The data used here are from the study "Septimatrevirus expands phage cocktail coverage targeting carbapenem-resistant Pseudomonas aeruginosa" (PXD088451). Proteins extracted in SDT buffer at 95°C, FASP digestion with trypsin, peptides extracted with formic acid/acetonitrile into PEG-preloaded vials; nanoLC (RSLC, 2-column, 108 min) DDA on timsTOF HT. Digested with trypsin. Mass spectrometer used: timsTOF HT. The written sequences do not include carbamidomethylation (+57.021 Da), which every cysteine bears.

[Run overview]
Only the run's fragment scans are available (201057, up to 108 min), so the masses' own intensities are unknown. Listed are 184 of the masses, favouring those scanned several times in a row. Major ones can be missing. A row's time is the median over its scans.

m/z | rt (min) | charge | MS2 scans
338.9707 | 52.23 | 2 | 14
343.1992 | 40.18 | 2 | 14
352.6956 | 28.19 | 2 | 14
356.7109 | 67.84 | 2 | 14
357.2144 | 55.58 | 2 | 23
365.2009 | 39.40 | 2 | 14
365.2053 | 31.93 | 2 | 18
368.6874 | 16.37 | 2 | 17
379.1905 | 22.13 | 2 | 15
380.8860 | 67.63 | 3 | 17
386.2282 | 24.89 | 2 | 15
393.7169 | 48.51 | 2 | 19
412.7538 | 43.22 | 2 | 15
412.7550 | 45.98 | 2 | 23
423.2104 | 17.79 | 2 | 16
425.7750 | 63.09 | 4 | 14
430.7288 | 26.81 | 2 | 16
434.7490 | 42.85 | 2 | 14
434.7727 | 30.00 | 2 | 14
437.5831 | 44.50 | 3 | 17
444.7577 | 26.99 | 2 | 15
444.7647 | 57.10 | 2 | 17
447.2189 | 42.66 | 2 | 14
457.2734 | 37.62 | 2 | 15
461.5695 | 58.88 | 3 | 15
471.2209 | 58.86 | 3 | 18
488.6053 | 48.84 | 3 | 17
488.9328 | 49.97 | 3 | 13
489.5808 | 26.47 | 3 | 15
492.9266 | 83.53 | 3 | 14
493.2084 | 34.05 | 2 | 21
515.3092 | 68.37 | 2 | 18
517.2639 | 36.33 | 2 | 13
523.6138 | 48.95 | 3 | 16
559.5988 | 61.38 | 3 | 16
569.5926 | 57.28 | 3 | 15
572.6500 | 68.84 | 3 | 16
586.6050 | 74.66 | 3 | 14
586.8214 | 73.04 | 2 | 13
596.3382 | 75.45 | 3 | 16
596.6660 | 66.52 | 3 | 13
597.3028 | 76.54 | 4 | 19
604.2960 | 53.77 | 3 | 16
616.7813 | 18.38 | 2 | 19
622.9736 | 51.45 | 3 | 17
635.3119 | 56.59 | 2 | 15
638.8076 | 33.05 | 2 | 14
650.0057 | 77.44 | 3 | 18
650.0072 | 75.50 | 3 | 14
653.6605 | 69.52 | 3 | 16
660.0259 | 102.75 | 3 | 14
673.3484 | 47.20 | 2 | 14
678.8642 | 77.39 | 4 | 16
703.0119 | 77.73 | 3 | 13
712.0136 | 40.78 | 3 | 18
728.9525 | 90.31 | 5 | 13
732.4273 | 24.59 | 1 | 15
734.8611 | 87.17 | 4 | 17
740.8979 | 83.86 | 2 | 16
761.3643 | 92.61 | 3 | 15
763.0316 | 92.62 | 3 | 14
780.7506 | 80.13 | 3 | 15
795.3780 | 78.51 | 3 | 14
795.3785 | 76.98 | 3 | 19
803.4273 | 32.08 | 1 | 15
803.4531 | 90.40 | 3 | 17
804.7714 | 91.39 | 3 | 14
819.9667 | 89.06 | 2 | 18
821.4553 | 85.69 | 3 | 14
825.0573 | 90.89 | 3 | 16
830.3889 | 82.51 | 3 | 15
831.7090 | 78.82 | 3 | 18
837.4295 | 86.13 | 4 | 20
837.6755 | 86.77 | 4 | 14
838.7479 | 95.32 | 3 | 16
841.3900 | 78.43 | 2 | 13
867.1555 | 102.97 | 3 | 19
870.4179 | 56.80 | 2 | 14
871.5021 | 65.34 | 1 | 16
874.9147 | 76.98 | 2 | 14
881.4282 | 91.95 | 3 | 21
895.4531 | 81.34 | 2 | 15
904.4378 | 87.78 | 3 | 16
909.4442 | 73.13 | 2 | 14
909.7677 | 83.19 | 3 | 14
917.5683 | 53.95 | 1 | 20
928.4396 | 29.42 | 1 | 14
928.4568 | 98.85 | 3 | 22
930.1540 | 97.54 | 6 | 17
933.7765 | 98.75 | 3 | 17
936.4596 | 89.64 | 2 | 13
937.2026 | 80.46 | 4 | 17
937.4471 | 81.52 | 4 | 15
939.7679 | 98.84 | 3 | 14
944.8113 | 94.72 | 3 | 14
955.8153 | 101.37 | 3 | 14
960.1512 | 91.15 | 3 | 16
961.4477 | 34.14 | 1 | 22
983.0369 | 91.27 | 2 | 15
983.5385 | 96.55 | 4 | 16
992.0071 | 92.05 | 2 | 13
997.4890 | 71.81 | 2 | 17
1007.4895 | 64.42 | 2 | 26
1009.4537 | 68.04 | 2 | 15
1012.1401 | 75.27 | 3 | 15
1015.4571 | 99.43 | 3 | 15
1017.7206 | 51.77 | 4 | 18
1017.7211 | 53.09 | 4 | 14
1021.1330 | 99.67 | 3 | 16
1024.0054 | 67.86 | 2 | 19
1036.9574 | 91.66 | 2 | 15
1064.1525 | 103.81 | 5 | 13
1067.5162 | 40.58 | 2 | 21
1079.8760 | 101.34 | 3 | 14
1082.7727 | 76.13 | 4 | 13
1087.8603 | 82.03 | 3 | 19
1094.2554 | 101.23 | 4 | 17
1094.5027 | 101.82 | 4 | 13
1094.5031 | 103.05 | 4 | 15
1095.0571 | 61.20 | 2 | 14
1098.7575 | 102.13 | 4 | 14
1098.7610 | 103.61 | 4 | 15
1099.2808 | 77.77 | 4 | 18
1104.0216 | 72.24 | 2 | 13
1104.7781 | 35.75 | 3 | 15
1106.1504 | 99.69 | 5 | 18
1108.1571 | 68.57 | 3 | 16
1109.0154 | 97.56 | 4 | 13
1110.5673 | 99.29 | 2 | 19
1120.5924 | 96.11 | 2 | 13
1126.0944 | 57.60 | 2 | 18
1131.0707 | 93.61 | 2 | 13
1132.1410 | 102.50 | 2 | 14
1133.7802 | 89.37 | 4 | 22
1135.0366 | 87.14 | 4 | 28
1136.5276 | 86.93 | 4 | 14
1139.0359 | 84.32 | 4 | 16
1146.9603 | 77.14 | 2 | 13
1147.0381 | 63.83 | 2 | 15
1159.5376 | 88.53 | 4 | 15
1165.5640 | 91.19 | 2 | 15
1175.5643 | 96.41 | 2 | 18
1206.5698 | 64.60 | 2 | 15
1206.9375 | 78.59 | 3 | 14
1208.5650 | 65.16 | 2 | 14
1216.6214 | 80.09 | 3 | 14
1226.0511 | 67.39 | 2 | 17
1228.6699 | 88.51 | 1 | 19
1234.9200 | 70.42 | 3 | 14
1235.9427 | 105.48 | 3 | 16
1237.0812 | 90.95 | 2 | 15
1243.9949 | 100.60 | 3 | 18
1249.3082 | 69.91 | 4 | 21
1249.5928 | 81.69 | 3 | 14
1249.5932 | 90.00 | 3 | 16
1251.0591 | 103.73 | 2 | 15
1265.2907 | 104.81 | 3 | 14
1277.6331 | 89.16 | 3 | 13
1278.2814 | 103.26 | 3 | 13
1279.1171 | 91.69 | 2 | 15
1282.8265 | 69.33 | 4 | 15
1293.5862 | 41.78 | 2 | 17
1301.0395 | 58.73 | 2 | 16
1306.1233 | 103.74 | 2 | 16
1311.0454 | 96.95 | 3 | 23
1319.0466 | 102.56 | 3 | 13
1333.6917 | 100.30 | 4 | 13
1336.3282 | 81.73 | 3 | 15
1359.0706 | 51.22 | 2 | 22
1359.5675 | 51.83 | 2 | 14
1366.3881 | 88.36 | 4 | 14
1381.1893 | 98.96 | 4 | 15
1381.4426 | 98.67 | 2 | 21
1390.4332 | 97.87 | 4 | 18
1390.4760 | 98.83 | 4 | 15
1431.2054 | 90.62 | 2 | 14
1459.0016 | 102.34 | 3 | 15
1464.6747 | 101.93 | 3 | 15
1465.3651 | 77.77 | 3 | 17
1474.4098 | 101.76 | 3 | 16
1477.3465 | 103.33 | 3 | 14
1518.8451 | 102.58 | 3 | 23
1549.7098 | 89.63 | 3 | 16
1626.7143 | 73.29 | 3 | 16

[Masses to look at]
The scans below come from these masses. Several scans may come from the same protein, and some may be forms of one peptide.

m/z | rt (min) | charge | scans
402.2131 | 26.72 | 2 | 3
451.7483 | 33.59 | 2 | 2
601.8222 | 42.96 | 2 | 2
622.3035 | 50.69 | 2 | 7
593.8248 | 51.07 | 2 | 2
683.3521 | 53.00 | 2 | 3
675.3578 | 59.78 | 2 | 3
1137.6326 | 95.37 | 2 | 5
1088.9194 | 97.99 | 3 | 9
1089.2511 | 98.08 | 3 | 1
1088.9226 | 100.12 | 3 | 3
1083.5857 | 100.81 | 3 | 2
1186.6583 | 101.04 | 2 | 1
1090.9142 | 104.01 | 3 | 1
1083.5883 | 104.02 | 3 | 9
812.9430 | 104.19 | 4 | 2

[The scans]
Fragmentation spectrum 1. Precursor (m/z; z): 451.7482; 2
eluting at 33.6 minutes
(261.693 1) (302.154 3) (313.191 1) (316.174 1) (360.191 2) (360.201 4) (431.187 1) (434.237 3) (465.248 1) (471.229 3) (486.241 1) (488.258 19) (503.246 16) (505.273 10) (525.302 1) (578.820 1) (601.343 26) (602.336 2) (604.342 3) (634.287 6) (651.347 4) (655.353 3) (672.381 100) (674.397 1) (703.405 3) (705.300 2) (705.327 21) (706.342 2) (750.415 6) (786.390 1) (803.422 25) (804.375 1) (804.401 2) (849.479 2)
Best hit: VMALQQGR [99%]
From: Tail fiber protein (A0AB39AI84, Pseudomonas phage Baskent_P2_ICU)
Ions assigned:
* 302.15 = b3
* 360.20 = y3
* 471.23 = y4-NH3
* 488.26 = y4
* 601.34 = y5
* 655.35 = y6-NH3
* 672.38 = y6
* 786.39 = y7-NH3
* 803.42 = y7

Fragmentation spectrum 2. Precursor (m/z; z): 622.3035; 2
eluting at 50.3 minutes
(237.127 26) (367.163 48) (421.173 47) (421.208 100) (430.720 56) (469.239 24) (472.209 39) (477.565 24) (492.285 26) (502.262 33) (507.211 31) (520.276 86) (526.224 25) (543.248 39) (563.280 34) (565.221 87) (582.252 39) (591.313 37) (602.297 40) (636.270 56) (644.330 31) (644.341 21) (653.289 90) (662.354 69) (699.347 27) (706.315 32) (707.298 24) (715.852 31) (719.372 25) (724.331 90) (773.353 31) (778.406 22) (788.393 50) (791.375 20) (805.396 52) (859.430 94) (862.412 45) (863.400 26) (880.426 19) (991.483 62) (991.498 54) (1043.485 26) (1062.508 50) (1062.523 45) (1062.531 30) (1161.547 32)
Best hit: VTYGVAAGSANAY [99%]
From: Tail fiber protein (A0AB39AI84, Pseudomonas phage Baskent_P2_ICU)
Ions assigned:
* 367.16 = y3
* 421.17 = y4-NH3
* 421.21 = b4
* 492.29 = a5
* 502.26 = b5-H2O
* 520.28 = b5
* 565.22 = y6-NH3
* 582.25 = y6
* 591.31 = b6
* 636.27 = y7-NH3
* 644.34 = b7-H2O
* 653.29 = y7
* 662.35 = b7
* 706.32 = y8-H2O
* 707.30 = y8-NH3
* 719.37 = b8
* 724.33 = y8
* 788.39 = b9-H2O
* 859.43 = b10-H2O
* 862.41 = y10-H2O
* 863.40 = y10-NH3
* 880.43 = y10
* 991.48 = b11
* 1043.49 = y11
* 1062.52 = b12

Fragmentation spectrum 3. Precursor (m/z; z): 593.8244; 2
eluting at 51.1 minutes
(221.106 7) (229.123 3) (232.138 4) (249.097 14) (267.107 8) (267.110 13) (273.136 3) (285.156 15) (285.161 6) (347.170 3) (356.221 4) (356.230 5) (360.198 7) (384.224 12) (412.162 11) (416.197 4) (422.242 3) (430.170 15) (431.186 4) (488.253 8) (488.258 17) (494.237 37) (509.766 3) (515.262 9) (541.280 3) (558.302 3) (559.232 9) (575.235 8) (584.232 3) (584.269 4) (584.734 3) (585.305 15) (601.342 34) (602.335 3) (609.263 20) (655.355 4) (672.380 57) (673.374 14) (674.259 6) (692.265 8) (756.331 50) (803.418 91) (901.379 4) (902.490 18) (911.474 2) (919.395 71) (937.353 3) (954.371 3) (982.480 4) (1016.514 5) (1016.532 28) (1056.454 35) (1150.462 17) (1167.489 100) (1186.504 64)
Relative to scan 1, this peptide measures about 284.15 Da heavier. The peaks in common include that scan's y3, y4, y5, y6 and y7.
Best hit: AVNVMALQQGR [99%]
From: Tail fiber protein (A0AB39AI84, Pseudomonas phage Baskent_P2_ICU)
Ions assigned:
* 232.14 = y2
* 285.16 = b3
* 356.23 = a4
* 360.20 = y3
* 384.22 = b4
* 416.20 = int NVMA
* 488.26 = y4
* 515.26 = b5
* 558.30 = y10^2
* 585.31 = precursor-NH3^2
* 601.34 = y5
* 655.36 = y6-NH3
* 672.38 = y6
* 803.42 = y7
* 902.49 = y8
* 1016.53 = y9

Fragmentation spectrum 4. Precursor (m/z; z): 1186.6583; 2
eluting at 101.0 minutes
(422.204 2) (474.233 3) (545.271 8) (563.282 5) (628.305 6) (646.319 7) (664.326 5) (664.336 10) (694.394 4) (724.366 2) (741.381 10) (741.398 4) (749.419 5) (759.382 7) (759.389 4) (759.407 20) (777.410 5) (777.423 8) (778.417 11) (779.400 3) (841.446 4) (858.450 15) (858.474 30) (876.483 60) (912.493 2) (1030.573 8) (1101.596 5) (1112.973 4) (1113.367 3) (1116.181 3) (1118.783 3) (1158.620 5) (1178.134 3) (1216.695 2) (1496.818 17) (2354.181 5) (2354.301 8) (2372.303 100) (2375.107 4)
Best hit: NAYTLTLVPQLQGGLVDGMILR [90%]
From: Tail fiber protein (A0AB39AI84, Pseudomonas phage Baskent_P2_ICU)
Ions assigned:
* 545.27 = b5-H2O
* 563.28 = b5
* 646.32 = b6-H2O
* 664.33 = b6
* 749.42 = a7
* 759.41 = b7-H2O
* 777.41 = b7
* 858.47 = b8-H2O
* 876.48 = b8
* 1030.57 = y10
* 1101.60 = b10
* 1158.62 = y11
* 1178.13 = precursor-NH3^2
* 1496.82 = y14
* 2372.30 = precursor

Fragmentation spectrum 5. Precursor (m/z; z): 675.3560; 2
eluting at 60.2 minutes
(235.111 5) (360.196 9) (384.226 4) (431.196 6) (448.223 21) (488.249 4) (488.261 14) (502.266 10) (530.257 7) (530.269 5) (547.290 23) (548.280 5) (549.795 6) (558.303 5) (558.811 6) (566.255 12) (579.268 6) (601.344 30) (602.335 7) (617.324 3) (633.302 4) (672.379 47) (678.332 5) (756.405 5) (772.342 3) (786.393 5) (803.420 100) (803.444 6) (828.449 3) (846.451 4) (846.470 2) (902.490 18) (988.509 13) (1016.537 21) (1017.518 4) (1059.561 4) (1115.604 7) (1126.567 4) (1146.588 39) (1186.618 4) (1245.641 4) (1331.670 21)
Relative to scan 3, the neutral mass is about 163.06 Da heavier. Recurring here: scan 3's y3, y4, y5, y6, y7, y8, y9 and y10^2. Moved by the same mass: that scan's b3 to 448.22 (b4 here), b4 to 547.29 (b5 here), b5 to 678.33 (b6 here).
Best hit: YAVNVMALQQGR [99%]
From: Tail fiber protein (A0AB39AI84, Pseudomonas phage Baskent_P2_ICU)
Ions assigned:
* 235.11 = b2
* 360.20 = y3
* 384.23 = int AVNV
* 431.20 = b4-NH3
* 448.22 = b4
* 488.26 = y4
* 530.26 = b5-NH3
* 547.29 = b5
* 549.80 = y10-NH3^2
* 558.30 = y10^2
* 601.34 = y5
* 672.38 = y6
* 678.33 = b6
* 786.39 = y7-NH3
* 803.42 = y7
* 902.49 = y8
* 1016.54 = y9
* 1115.60 = y10
* 1186.62 = y11

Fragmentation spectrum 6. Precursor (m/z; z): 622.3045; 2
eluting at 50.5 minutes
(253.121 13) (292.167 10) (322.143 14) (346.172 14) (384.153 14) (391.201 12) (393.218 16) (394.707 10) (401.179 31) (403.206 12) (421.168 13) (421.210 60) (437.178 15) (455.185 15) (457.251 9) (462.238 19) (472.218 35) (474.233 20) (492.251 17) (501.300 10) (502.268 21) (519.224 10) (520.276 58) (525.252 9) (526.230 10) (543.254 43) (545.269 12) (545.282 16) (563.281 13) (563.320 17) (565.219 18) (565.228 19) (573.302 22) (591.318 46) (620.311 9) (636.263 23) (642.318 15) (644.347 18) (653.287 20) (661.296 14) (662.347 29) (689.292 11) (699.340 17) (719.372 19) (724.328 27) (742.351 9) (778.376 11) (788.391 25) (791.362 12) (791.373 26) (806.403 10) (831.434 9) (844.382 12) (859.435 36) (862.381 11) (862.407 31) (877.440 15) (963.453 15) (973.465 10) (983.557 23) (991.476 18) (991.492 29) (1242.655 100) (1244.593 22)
Same precursor as scan 2 and at about the same time. Shared peaks include scan 2's b4, b5, b6, b7, b8, b11, y7 and y8.
Best hit: VTYGVAAGSANAY [99%]
From: Tail fiber protein (A0AB39AI84, Pseudomonas phage Baskent_P2_ICU)
Ions assigned:
* 253.12 = y2
* 346.17 = b3-H2O
* 421.17 = y4-NH3
* 421.21 = b4
* 502.27 = b5-H2O
* 520.28 = b5
* 563.32 = a6
* 565.23 = y6-NH3
* 573.30 = b6-H2O
* 591.32 = b6
* 636.26 = y7-NH3
* 644.35 = b7-H2O
* 653.29 = y7
* 662.35 = b7
* 719.37 = b8
* 724.33 = y8
* 788.39 = b9-H2O
* 806.40 = b9
* 859.44 = b10-H2O
* 862.41 = y10-H2O
* 877.44 = b10
* 973.47 = b11-H2O
* 991.49 = b11

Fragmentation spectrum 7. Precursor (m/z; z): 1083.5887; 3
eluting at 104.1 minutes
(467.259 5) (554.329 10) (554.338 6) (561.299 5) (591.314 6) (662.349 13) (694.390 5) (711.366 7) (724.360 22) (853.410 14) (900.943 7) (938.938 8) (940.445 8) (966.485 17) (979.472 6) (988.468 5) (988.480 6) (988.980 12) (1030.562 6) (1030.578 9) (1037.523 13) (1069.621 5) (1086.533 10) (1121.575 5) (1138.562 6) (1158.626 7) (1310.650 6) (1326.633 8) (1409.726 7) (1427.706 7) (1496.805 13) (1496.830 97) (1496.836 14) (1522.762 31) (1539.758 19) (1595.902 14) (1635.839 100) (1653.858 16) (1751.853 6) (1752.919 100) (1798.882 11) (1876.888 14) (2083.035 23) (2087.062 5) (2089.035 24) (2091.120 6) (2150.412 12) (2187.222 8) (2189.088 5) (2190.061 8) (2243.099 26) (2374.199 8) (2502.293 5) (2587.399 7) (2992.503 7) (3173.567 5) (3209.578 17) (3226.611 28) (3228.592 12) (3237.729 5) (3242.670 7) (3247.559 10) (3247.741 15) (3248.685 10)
Compared with scan 4, the neutral mass is about 876.44 Da heavier. Recurring here: scan 4's y10, y11 and y14. Shifted by that mass: scan 4's b7 to 1653.86 (b17 here), b8 to 1752.92 (b18 here).
Best hit: VTYGVAAGSANAYTLTLVPQLQGGLVDGMILR [90%]
From: Tail fiber protein (A0AB39AI84, Pseudomonas phage Baskent_P2_ICU)
Ions assigned:
* 467.26 = int PQLQ
* 591.31 = b6
* 662.35 = b7
* 1030.58 = y10
* 1158.63 = y11
* 1326.63 = b14
* 1496.83 = y14
* 1522.76 = b16-H2O
* 1595.90 = y15
* 1635.84 = b17-H2O
* 1653.86 = b17
* 1752.92 = b18
* 2091.12 = b21
* 2187.22 = y20
* 2587.40 = y25

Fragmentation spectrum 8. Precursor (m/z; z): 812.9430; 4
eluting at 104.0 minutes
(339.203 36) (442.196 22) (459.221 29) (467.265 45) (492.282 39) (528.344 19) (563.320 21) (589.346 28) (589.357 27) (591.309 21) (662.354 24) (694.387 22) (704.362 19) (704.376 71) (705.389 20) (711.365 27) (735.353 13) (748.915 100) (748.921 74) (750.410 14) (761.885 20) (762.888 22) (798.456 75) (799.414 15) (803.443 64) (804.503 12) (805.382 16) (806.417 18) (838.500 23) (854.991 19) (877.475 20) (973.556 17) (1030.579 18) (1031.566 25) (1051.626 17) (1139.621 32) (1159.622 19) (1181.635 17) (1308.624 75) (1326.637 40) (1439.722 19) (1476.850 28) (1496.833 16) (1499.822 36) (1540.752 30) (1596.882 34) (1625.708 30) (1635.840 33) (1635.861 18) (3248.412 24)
Same neutral mass as scan 7, at another charge and at about the same time. Shared peaks include that scan's b6, b7, b14, y10 and y14.
Best hit: VTYGVAAGSANAYTLTLVPQLQGGLVDGMILR [90%]
From: Tail fiber protein (A0AB39AI84, Pseudomonas phage Baskent_P2_ICU)
Ions assigned:
* 339.20 = int PQL
* 467.27 = int PQLQ
* 563.32 = a6
* 589.35 = y5
* 591.31 = b6
* 662.35 = b7
* 704.38 = y6
* 748.92 = y14^2
* 798.46 = y15^2
* 803.44 = y7
* 806.42 = b9
* 854.99 = y16^2
* 973.56 = y9
* 1030.58 = y10
* 1308.62 = b14-H2O
* 1326.64 = b14
* 1439.72 = b15
* 1496.83 = y14
* 1540.75 = b16
* 1635.84 = b17-H2O

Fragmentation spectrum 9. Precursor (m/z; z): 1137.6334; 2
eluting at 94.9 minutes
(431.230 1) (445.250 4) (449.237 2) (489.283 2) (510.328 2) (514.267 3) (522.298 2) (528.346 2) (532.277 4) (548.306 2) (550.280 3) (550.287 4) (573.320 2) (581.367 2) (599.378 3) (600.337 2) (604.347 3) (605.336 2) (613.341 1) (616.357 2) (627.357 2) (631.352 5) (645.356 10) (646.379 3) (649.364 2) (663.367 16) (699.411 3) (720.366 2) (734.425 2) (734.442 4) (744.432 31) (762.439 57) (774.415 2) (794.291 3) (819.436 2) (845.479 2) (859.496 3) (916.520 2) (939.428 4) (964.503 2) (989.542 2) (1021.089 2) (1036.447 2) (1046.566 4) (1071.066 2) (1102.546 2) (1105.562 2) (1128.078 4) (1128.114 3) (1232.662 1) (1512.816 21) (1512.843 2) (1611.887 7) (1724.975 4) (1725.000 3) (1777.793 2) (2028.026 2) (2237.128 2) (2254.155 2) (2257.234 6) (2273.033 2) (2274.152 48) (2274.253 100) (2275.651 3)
Best hit: AYTLTLVPQLQGGLVDGM[+15.9949]ILR [99%]
From: Tail fiber protein (A0AB39AI84, Pseudomonas phage Baskent_P2_ICU)
Ions assigned:
* 431.23 = b4-H2O
* 449.24 = b4
* 532.28 = b5-H2O
* 550.29 = b5
* 605.34 = y5
* 645.36 = b6-H2O
* 663.37 = b6
* 720.37 = y6
* 734.44 = a7
* 744.43 = b7-H2O
* 762.44 = b7
* 819.44 = y7
* 859.50 = b8
* 989.54 = y9
* 1046.57 = y10
* 1512.82 = y14
* 1611.89 = y15
* 1724.98 = y16
* 2274.25 = precursor

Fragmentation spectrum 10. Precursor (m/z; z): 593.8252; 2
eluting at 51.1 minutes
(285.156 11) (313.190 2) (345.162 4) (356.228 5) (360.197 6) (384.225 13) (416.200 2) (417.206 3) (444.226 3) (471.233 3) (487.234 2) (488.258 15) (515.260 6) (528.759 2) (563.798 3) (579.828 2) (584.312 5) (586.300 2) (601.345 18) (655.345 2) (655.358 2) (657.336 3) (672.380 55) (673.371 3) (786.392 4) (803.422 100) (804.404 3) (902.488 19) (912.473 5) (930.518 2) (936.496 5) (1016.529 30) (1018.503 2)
Same precursor as scan 3 and at about the same time. Shared peaks include scan 3's b5, y3, y4, y5, y6, y7, y8 and y9.
Best hit: AVNVMALQQGR [99%]
From: Tail fiber protein (A0AB39AI84, Pseudomonas phage Baskent_P2_ICU)
Ions assigned:
* 285.16 = b3
* 356.23 = a4
* 360.20 = y3
* 384.23 = b4
* 444.23 = int VNVM
* 471.23 = y4-NH3
* 488.26 = y4
* 515.26 = b5
* 584.31 = y5-NH3
* 586.30 = b6
* 601.35 = y5
* 655.36 = y6-NH3
* 672.38 = y6
* 786.39 = y7-NH3
* 803.42 = y7
* 902.49 = y8
* 1016.53 = y9

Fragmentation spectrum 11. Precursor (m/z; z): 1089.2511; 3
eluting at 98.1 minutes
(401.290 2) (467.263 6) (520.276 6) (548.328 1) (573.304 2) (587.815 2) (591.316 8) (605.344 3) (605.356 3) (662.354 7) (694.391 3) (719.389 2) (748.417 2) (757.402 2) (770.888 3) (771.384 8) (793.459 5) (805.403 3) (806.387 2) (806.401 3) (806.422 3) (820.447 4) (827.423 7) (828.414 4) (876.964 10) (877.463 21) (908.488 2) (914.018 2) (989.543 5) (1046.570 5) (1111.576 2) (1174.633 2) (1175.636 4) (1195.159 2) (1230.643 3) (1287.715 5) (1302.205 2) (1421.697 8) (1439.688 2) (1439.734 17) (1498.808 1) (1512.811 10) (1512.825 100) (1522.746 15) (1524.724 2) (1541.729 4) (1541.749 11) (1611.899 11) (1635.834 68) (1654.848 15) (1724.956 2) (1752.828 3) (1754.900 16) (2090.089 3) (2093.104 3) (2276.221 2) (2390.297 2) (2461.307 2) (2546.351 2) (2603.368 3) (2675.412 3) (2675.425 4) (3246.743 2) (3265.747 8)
Best hit: VTYGVAAGSANAYTLTLVPQLQGGLVDGM[+15.9949]ILR selected as M+1 [80%]; alternatively other [20%]
From: Tail fiber protein (A0AB39AI84, Pseudomonas phage Baskent_P2_ICU), if the peptide is right
Ions assigned:
* 401.29 = y3
* 467.26 = int PQLQ
* 520.28 = b5
* 548.33 = y4
* 573.30 = b6-H2O
* 587.82 = y11^2
* 591.32 = b6
* 605.34 = y5
* 662.35 = b7
* 806.40 = b9
* 989.54 = y9
* 1046.57 = y10
* 1174.63 = y11
* 1175.64 = y11+i
* 1287.72 = y12
* 1302.21 = y25^2
* 1421.70 = b15-H2O
* 1439.73 = b15
* 1512.83 = y14
* 1522.75 = b16-H2O
* 1611.90 = y15
* 1635.83 = b17-H2O
* 1724.96 = y16
* 2276.22 = b23
* 2546.35 = y24
* 2603.37 = y25

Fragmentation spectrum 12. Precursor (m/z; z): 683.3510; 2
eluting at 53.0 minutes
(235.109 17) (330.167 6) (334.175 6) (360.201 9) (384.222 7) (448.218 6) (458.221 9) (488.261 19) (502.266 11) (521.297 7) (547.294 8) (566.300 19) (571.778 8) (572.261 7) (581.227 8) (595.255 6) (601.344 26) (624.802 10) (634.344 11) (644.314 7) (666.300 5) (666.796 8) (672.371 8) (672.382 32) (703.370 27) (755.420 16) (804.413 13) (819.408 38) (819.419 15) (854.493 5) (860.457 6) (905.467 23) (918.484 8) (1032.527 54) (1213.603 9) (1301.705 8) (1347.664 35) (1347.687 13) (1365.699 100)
Compared with scan 5, the neutral mass is about 15.99 Da heavier. The peaks in common include scan 5's b2, b4, b5, y3, y4, y5 and y6. Moved by the same mass, divided by the ion's charge: scan 5's y7 to 819.42, y8 to 918.48, y9 to 1032.53, y10^2 to 566.30.
Best hit: YAVNVM[+15.9949]ALQQGR [99%]
From: Tail fiber protein (A0AB39AI84, Pseudomonas phage Baskent_P2_ICU)
Ions assigned:
* 235.11 = b2
* 334.18 = b3
* 360.20 = y3
* 448.22 = b4
* 488.26 = y4
* 547.29 = b5
* 566.30 = y10^2
* 601.34 = y5
* 672.38 = y6
* 755.42 = y7-CH4SO
* 819.42 = y7
* 854.49 = y8-CH4SO
* 918.48 = y8
* 1032.53 = y9
* 1365.70 = precursor

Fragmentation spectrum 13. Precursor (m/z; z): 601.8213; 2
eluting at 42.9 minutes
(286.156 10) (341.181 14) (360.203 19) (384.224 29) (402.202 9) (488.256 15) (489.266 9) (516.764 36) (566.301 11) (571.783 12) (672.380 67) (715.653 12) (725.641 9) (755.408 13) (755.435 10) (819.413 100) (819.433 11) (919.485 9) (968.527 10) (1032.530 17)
Relative to scan 10, this peptide measures about 15.99 Da heavier. Shared peaks include scan 10's b4, y3, y4 and y6. Shifted by that mass: scan 10's y7 to 819.41, y9 to 1032.53.
Best hit: AVNVM[+15.9949]ALQQGR [99%]
From: Tail fiber protein (A0AB39AI84, Pseudomonas phage Baskent_P2_ICU)
Ions assigned:
* 360.20 = y3
* 384.22 = b4
* 488.26 = y4
* 516.76 = y9^2
* 566.30 = y10^2
* 672.38 = y6
* 819.41 = y7
* 968.53 = y9-CH4SO
* 1032.53 = y9

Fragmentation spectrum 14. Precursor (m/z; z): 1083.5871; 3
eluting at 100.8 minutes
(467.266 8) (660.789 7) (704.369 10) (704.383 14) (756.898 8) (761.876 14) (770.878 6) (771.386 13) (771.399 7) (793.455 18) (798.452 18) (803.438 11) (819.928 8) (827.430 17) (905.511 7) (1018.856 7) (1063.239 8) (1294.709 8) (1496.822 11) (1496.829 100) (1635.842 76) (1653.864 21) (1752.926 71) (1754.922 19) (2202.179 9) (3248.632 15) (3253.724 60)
Same neutral mass as scan 8, at another charge, but 3 min earlier. Recurring here: scan 8's y6, y7, y14 and y15^2.
Best hit: VTYGVAAGSANAYTLTLVPQLQGGLVDGMILR [60%]; alternatively other [40%]
From: Tail fiber protein (A0AB39AI84, Pseudomonas phage Baskent_P2_ICU), if the peptide is right
Ions assigned:
* 704.37 = y6
* 798.45 = y15^2
* 803.44 = y7
* 905.51 = y17^2
* 1496.82 = y14
* 1635.84 = b17-H2O
* 1653.86 = b17
* 1752.93 = b18
* 2202.18 = b22-NH3

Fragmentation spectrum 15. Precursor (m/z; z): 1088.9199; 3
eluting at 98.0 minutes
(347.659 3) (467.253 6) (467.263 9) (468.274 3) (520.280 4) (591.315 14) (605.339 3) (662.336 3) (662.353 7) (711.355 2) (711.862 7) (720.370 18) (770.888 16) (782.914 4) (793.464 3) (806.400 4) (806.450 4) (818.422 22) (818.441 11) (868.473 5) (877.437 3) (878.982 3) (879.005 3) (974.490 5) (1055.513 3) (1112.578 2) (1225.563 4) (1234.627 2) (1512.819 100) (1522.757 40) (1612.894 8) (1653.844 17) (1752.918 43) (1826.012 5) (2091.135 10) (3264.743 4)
Relative to scan 7, this peptide measures about 15.99 Da heavier. Shared peaks include that scan's b6, b7, b17, b18 and b21. Moved by the same mass: that scan's y14 to 1512.82.
Best hit: VTYGVAAGSANAYTLTLVPQLQGGLVDGM[+15.9949]ILR [90%]
From: Tail fiber protein (A0AB39AI84, Pseudomonas phage Baskent_P2_ICU)
Ions assigned:
* 467.26 = int PQLQ
* 520.28 = b5
* 591.32 = b6
* 605.34 = y5
* 662.35 = b7
* 720.37 = y6
* 806.40 = b9
* 806.45 = y15^2
* 877.44 = b10
* 1225.56 = b13
* 1512.82 = y14
* 1522.76 = b16-H2O
* 1653.84 = b17
* 1752.92 = b18
* 1826.01 = y17
* 2091.14 = b21
* 3264.74 = precursor

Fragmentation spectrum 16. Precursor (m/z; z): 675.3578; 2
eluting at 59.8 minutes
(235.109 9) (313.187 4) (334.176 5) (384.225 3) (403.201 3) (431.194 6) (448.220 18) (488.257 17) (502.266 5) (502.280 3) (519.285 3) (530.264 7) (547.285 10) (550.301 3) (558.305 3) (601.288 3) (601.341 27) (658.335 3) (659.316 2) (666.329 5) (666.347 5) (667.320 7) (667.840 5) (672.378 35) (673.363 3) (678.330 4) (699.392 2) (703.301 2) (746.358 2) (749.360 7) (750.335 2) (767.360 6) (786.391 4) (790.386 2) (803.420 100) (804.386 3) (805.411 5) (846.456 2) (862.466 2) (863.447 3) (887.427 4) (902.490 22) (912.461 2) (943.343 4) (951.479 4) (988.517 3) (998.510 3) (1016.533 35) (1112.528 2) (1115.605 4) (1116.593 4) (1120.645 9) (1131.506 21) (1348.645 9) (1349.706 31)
The same precursor as scan 5 and at about the same time. Shared peaks include that scan's y4, y5, y6, y7, y8, y9, y10 and y10^2.
Best hit: YAVNVMALQQGR [99%]
From: Tail fiber protein (A0AB39AI84, Pseudomonas phage Baskent_P2_ICU)
Ions assigned:
* 235.11 = b2
* 313.19 = int VNV
* 334.18 = b3
* 384.23 = int AVNV
* 431.19 = b4-NH3
* 448.22 = b4
* 488.26 = y4
* 530.26 = b5-NH3
* 547.29 = b5
* 558.31 = y10^2
* 601.34 = y5
* 666.35 = precursor-H2O^2
* 672.38 = y6
* 678.33 = b6
* 749.36 = b7
* 786.39 = y7-NH3
* 803.42 = y7
* 862.47 = b8
* 902.49 = y8
* 1016.53 = y9
* 1115.61 = y10
* 1349.71 = precursor

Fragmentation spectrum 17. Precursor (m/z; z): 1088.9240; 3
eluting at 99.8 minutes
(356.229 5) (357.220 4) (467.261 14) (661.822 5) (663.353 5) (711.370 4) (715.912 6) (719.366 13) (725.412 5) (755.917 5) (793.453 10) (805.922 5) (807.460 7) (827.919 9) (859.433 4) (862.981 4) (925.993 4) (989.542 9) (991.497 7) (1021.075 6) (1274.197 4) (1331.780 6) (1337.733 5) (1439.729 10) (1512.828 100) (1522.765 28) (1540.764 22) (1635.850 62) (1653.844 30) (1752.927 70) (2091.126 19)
Same precursor as scan 15, but 2 min later. Recurring here: scan 15's b17, b18, b21 and y14.
Best hit: VTYGVAAGSANAYTLTLVPQLQGGLVDGM[+15.9949]ILR [90%]
From: Tail fiber protein (A0AB39AI84, Pseudomonas phage Baskent_P2_ICU)
Ions assigned:
* 467.26 = int PQLQ
* 719.37 = b8
* 859.43 = b10-H2O
* 862.98 = y16^2
* 989.54 = y9
* 991.50 = b11
* 1337.73 = y26^2
* 1439.73 = b15
* 1512.83 = y14
* 1522.77 = b16-H2O
* 1540.76 = b16
* 1635.85 = b17-H2O
* 1653.84 = b17
* 1752.93 = b18
* 2091.13 = b21

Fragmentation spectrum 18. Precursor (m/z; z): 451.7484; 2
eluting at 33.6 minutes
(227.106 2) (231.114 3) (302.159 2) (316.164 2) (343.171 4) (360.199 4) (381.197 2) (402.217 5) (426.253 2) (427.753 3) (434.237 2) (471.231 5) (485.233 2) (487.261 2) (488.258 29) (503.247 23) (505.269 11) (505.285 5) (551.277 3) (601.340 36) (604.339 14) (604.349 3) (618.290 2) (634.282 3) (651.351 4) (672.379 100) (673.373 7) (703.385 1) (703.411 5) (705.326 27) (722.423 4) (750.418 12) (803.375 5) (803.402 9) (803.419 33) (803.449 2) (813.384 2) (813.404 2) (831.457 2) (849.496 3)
Same precursor as scan 1 and at about the same time. Recurring here: that scan's b3, y3, y4, y5, y6 and y7.
Best hit: VMALQQGR [99%]
From: Tail fiber protein (A0AB39AI84, Pseudomonas phage Baskent_P2_ICU)
Ions assigned:
* 231.11 = b2
* 302.16 = b3
* 343.17 = y3-NH3
* 360.20 = y3
* 402.22 = y7^2
* 471.23 = y4-NH3
* 488.26 = y4
* 601.34 = y5
* 672.38 = y6
* 803.42 = y7

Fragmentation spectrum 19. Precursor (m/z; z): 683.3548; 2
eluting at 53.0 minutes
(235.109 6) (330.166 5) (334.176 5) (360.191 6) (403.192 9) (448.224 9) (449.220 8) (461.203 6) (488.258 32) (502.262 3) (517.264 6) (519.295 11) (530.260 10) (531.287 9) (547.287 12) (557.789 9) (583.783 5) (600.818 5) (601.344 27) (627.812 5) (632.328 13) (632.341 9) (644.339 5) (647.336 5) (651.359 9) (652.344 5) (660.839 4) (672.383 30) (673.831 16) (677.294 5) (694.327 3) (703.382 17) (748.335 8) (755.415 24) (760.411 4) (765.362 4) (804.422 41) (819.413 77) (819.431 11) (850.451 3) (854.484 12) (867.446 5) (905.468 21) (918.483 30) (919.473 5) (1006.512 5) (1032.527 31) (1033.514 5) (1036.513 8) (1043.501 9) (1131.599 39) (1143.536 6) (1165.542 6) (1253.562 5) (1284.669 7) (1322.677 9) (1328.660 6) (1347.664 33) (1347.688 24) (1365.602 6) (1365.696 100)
The same precursor as scan 12 and at about the same time. The peaks in common include scan 12's b4, b5, y4, y5, y6, y7, y8 and y9.
Best hit: YAVNVM[+15.9949]ALQQGR [99%]
From: Tail fiber protein (A0AB39AI84, Pseudomonas phage Baskent_P2_ICU)
Ions assigned:
* 235.11 = b2
* 334.18 = b3
* 448.22 = b4
* 488.26 = y4
* 519.30 = a5
* 530.26 = b5-NH3
* 547.29 = b5
* 557.79 = y10-NH3^2
* 601.34 = y5
* 672.38 = y6
* 677.29 = b6-NH3
* 694.33 = b6
* 748.34 = b7-NH3
* 755.42 = y7-CH4SO
* 765.36 = b7
* 819.41 = y7
* 854.48 = y8-CH4SO
* 918.48 = y8
* 1006.51 = b9
* 1032.53 = y9
* 1131.60 = y10
* 1365.70 = precursor

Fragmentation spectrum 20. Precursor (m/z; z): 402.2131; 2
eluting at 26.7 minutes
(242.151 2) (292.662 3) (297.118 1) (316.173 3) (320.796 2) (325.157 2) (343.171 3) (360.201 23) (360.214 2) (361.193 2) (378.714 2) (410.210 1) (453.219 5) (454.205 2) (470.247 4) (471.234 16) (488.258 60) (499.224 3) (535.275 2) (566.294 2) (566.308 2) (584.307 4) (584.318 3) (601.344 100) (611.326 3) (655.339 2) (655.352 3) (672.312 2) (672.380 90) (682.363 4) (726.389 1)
Compared with scan 1, the neutral mass is about 99.07 Da lighter. Shared peaks include scan 1's y3, y4, y5 and y6.
Best hit: MALQQGR [99%]
From: Tail fiber protein (A0AB39AI84, Pseudomonas phage Baskent_P2_ICU)
Ions assigned:
* 242.15 = int LQ
* 292.66 = y5-NH3^2
* 316.17 = b3
* 343.17 = y3-NH3
* 360.20 = y3
* 470.25 = y4-H2O
* 471.23 = y4-NH3
* 488.26 = y4
* 584.32 = y5-NH3
* 601.34 = y5
* 655.35 = y6-NH3
* 672.38 = y6

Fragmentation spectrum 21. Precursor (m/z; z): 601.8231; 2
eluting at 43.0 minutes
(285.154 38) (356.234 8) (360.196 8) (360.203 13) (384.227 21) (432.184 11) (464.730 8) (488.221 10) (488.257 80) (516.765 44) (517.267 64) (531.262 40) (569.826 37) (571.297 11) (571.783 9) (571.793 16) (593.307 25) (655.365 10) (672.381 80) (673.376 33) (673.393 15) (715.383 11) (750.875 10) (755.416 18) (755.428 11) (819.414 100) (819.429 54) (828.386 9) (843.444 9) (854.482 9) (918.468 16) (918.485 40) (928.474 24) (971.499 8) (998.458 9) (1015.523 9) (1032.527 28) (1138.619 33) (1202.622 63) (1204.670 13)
The same precursor as scan 13 and at about the same time. The peaks in common include scan 13's b4, y3, y4, y6, y7, y9 and y9^2.
Best hit: AVNVM[+15.9949]ALQQGR [99%]
From: Tail fiber protein (A0AB39AI84, Pseudomonas phage Baskent_P2_ICU)
Ions assigned:
* 285.15 = b3
* 360.20 = y3
* 384.23 = b4
* 488.26 = y4
* 516.77 = y9^2
* 531.26 = b5
* 593.31 = precursor-NH3^2
* 672.38 = y6
* 715.38 = b7
* 755.42 = y7-CH4SO
* 819.41 = y7
* 843.44 = b8
* 854.48 = y8-CH4SO
* 918.49 = y8
* 971.50 = b9
* 1032.53 = y9

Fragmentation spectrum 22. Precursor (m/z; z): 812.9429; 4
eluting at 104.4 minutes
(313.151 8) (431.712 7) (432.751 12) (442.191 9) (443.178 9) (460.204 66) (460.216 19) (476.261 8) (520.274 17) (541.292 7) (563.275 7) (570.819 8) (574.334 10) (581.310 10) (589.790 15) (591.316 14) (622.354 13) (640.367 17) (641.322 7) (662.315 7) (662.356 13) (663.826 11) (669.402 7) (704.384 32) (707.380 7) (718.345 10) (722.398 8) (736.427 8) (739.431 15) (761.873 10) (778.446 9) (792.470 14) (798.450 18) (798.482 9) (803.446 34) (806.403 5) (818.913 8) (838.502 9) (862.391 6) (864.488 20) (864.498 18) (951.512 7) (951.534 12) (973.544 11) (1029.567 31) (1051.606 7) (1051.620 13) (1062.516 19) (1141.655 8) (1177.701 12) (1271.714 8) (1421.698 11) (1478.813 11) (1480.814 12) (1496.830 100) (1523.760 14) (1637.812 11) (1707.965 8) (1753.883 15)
The same precursor as scan 8 and at about the same time. Shared peaks include scan 8's b6, b7, b9, y6, y7, y9, y14 and y15^2.
Best hit: VTYGVAAGSANAYTLTLVPQLQGGLVDGMILR [90%]
From: Tail fiber protein (A0AB39AI84, Pseudomonas phage Baskent_P2_ICU)
Ions assigned:
* 520.27 = b5
* 570.82 = y11-H2O^2
* 591.32 = b6
* 662.36 = b7
* 704.38 = y6
* 798.45 = y15^2
* 803.45 = y7
* 806.40 = b9
* 973.54 = y9
* 1062.52 = b12
* 1271.71 = y12
* 1421.70 = b15-H2O
* 1478.81 = y14-H2O
* 1496.83 = y14
* 1523.76 = b16-NH3

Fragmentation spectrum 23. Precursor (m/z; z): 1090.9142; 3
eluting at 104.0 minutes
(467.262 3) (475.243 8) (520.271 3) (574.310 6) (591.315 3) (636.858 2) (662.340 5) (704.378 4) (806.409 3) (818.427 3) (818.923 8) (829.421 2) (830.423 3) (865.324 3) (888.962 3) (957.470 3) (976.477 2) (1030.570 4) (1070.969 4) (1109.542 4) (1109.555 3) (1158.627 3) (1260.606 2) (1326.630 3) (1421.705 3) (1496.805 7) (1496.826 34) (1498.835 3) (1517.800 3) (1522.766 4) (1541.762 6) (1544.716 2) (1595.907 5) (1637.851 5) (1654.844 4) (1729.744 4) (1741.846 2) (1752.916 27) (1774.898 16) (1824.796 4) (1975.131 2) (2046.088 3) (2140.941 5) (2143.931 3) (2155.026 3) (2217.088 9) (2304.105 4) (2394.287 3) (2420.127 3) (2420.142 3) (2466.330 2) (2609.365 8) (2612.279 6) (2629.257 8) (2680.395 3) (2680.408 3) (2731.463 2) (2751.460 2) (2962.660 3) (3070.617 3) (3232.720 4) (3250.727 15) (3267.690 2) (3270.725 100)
Best hit: unassigned

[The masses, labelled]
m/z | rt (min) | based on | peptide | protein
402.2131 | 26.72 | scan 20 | MALQQGR | Tail fiber protein (A0AB39AI84)
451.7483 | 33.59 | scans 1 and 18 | VMALQQGR | Tail fiber protein (A0AB39AI84)
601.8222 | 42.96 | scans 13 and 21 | AVNVM[+15.9949]ALQQGR | Tail fiber protein (A0AB39AI84)
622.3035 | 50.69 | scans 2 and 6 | VTYGVAAGSANAY | Tail fiber protein (A0AB39AI84)
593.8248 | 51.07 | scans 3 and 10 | AVNVMALQQGR | Tail fiber protein (A0AB39AI84)
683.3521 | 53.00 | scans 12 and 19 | YAVNVM[+15.9949]ALQQGR | Tail fiber protein (A0AB39AI84)
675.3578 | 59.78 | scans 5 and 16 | YAVNVMALQQGR | Tail fiber protein (A0AB39AI84)
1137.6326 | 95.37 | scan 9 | AYTLTLVPQLQGGLVDGM[+15.9949]ILR | Tail fiber protein (A0AB39AI84)
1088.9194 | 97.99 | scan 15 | VTYGVAAGSANAYTLTLVPQLQGGLVDGM[+15.9949]ILR | Tail fiber protein (A0AB39AI84)
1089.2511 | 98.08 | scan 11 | VTYGVAAGSANAYTLTLVPQLQGGLVDGM[+15.9949]ILR selected as M+1 (uncertain) | Tail fiber protein (A0AB39AI84), if the peptide is right
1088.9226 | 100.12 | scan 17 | VTYGVAAGSANAYTLTLVPQLQGGLVDGM[+15.9949]ILR | Tail fiber protein (A0AB39AI84)
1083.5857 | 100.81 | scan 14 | VTYGVAAGSANAYTLTLVPQLQGGLVDGMILR (uncertain) | Tail fiber protein (A0AB39AI84), if the peptide is right
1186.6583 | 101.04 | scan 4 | NAYTLTLVPQLQGGLVDGMILR | Tail fiber protein (A0AB39AI84)
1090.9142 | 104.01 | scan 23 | unknown | -
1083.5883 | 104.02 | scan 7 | VTYGVAAGSANAYTLTLVPQLQGGLVDGMILR | Tail fiber protein (A0AB39AI84)
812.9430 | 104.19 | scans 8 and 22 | VTYGVAAGSANAYTLTLVPQLQGGLVDGMILR | Tail fiber protein (A0AB39AI84)

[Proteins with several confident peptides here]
- Scans 1, 2, 3, 4, 5, 6, 7, 8, 9, 10, 12, 13, 15, 16, 17, 18, 19, 20, 21 and 22: 8 peptides of Tail fiber protein (A0AB39AI84, Pseudomonas phage Baskent_P2_ICU). These scans cover residues 233-276 of its 964 residues. Scans 11 and 14 may belong here too.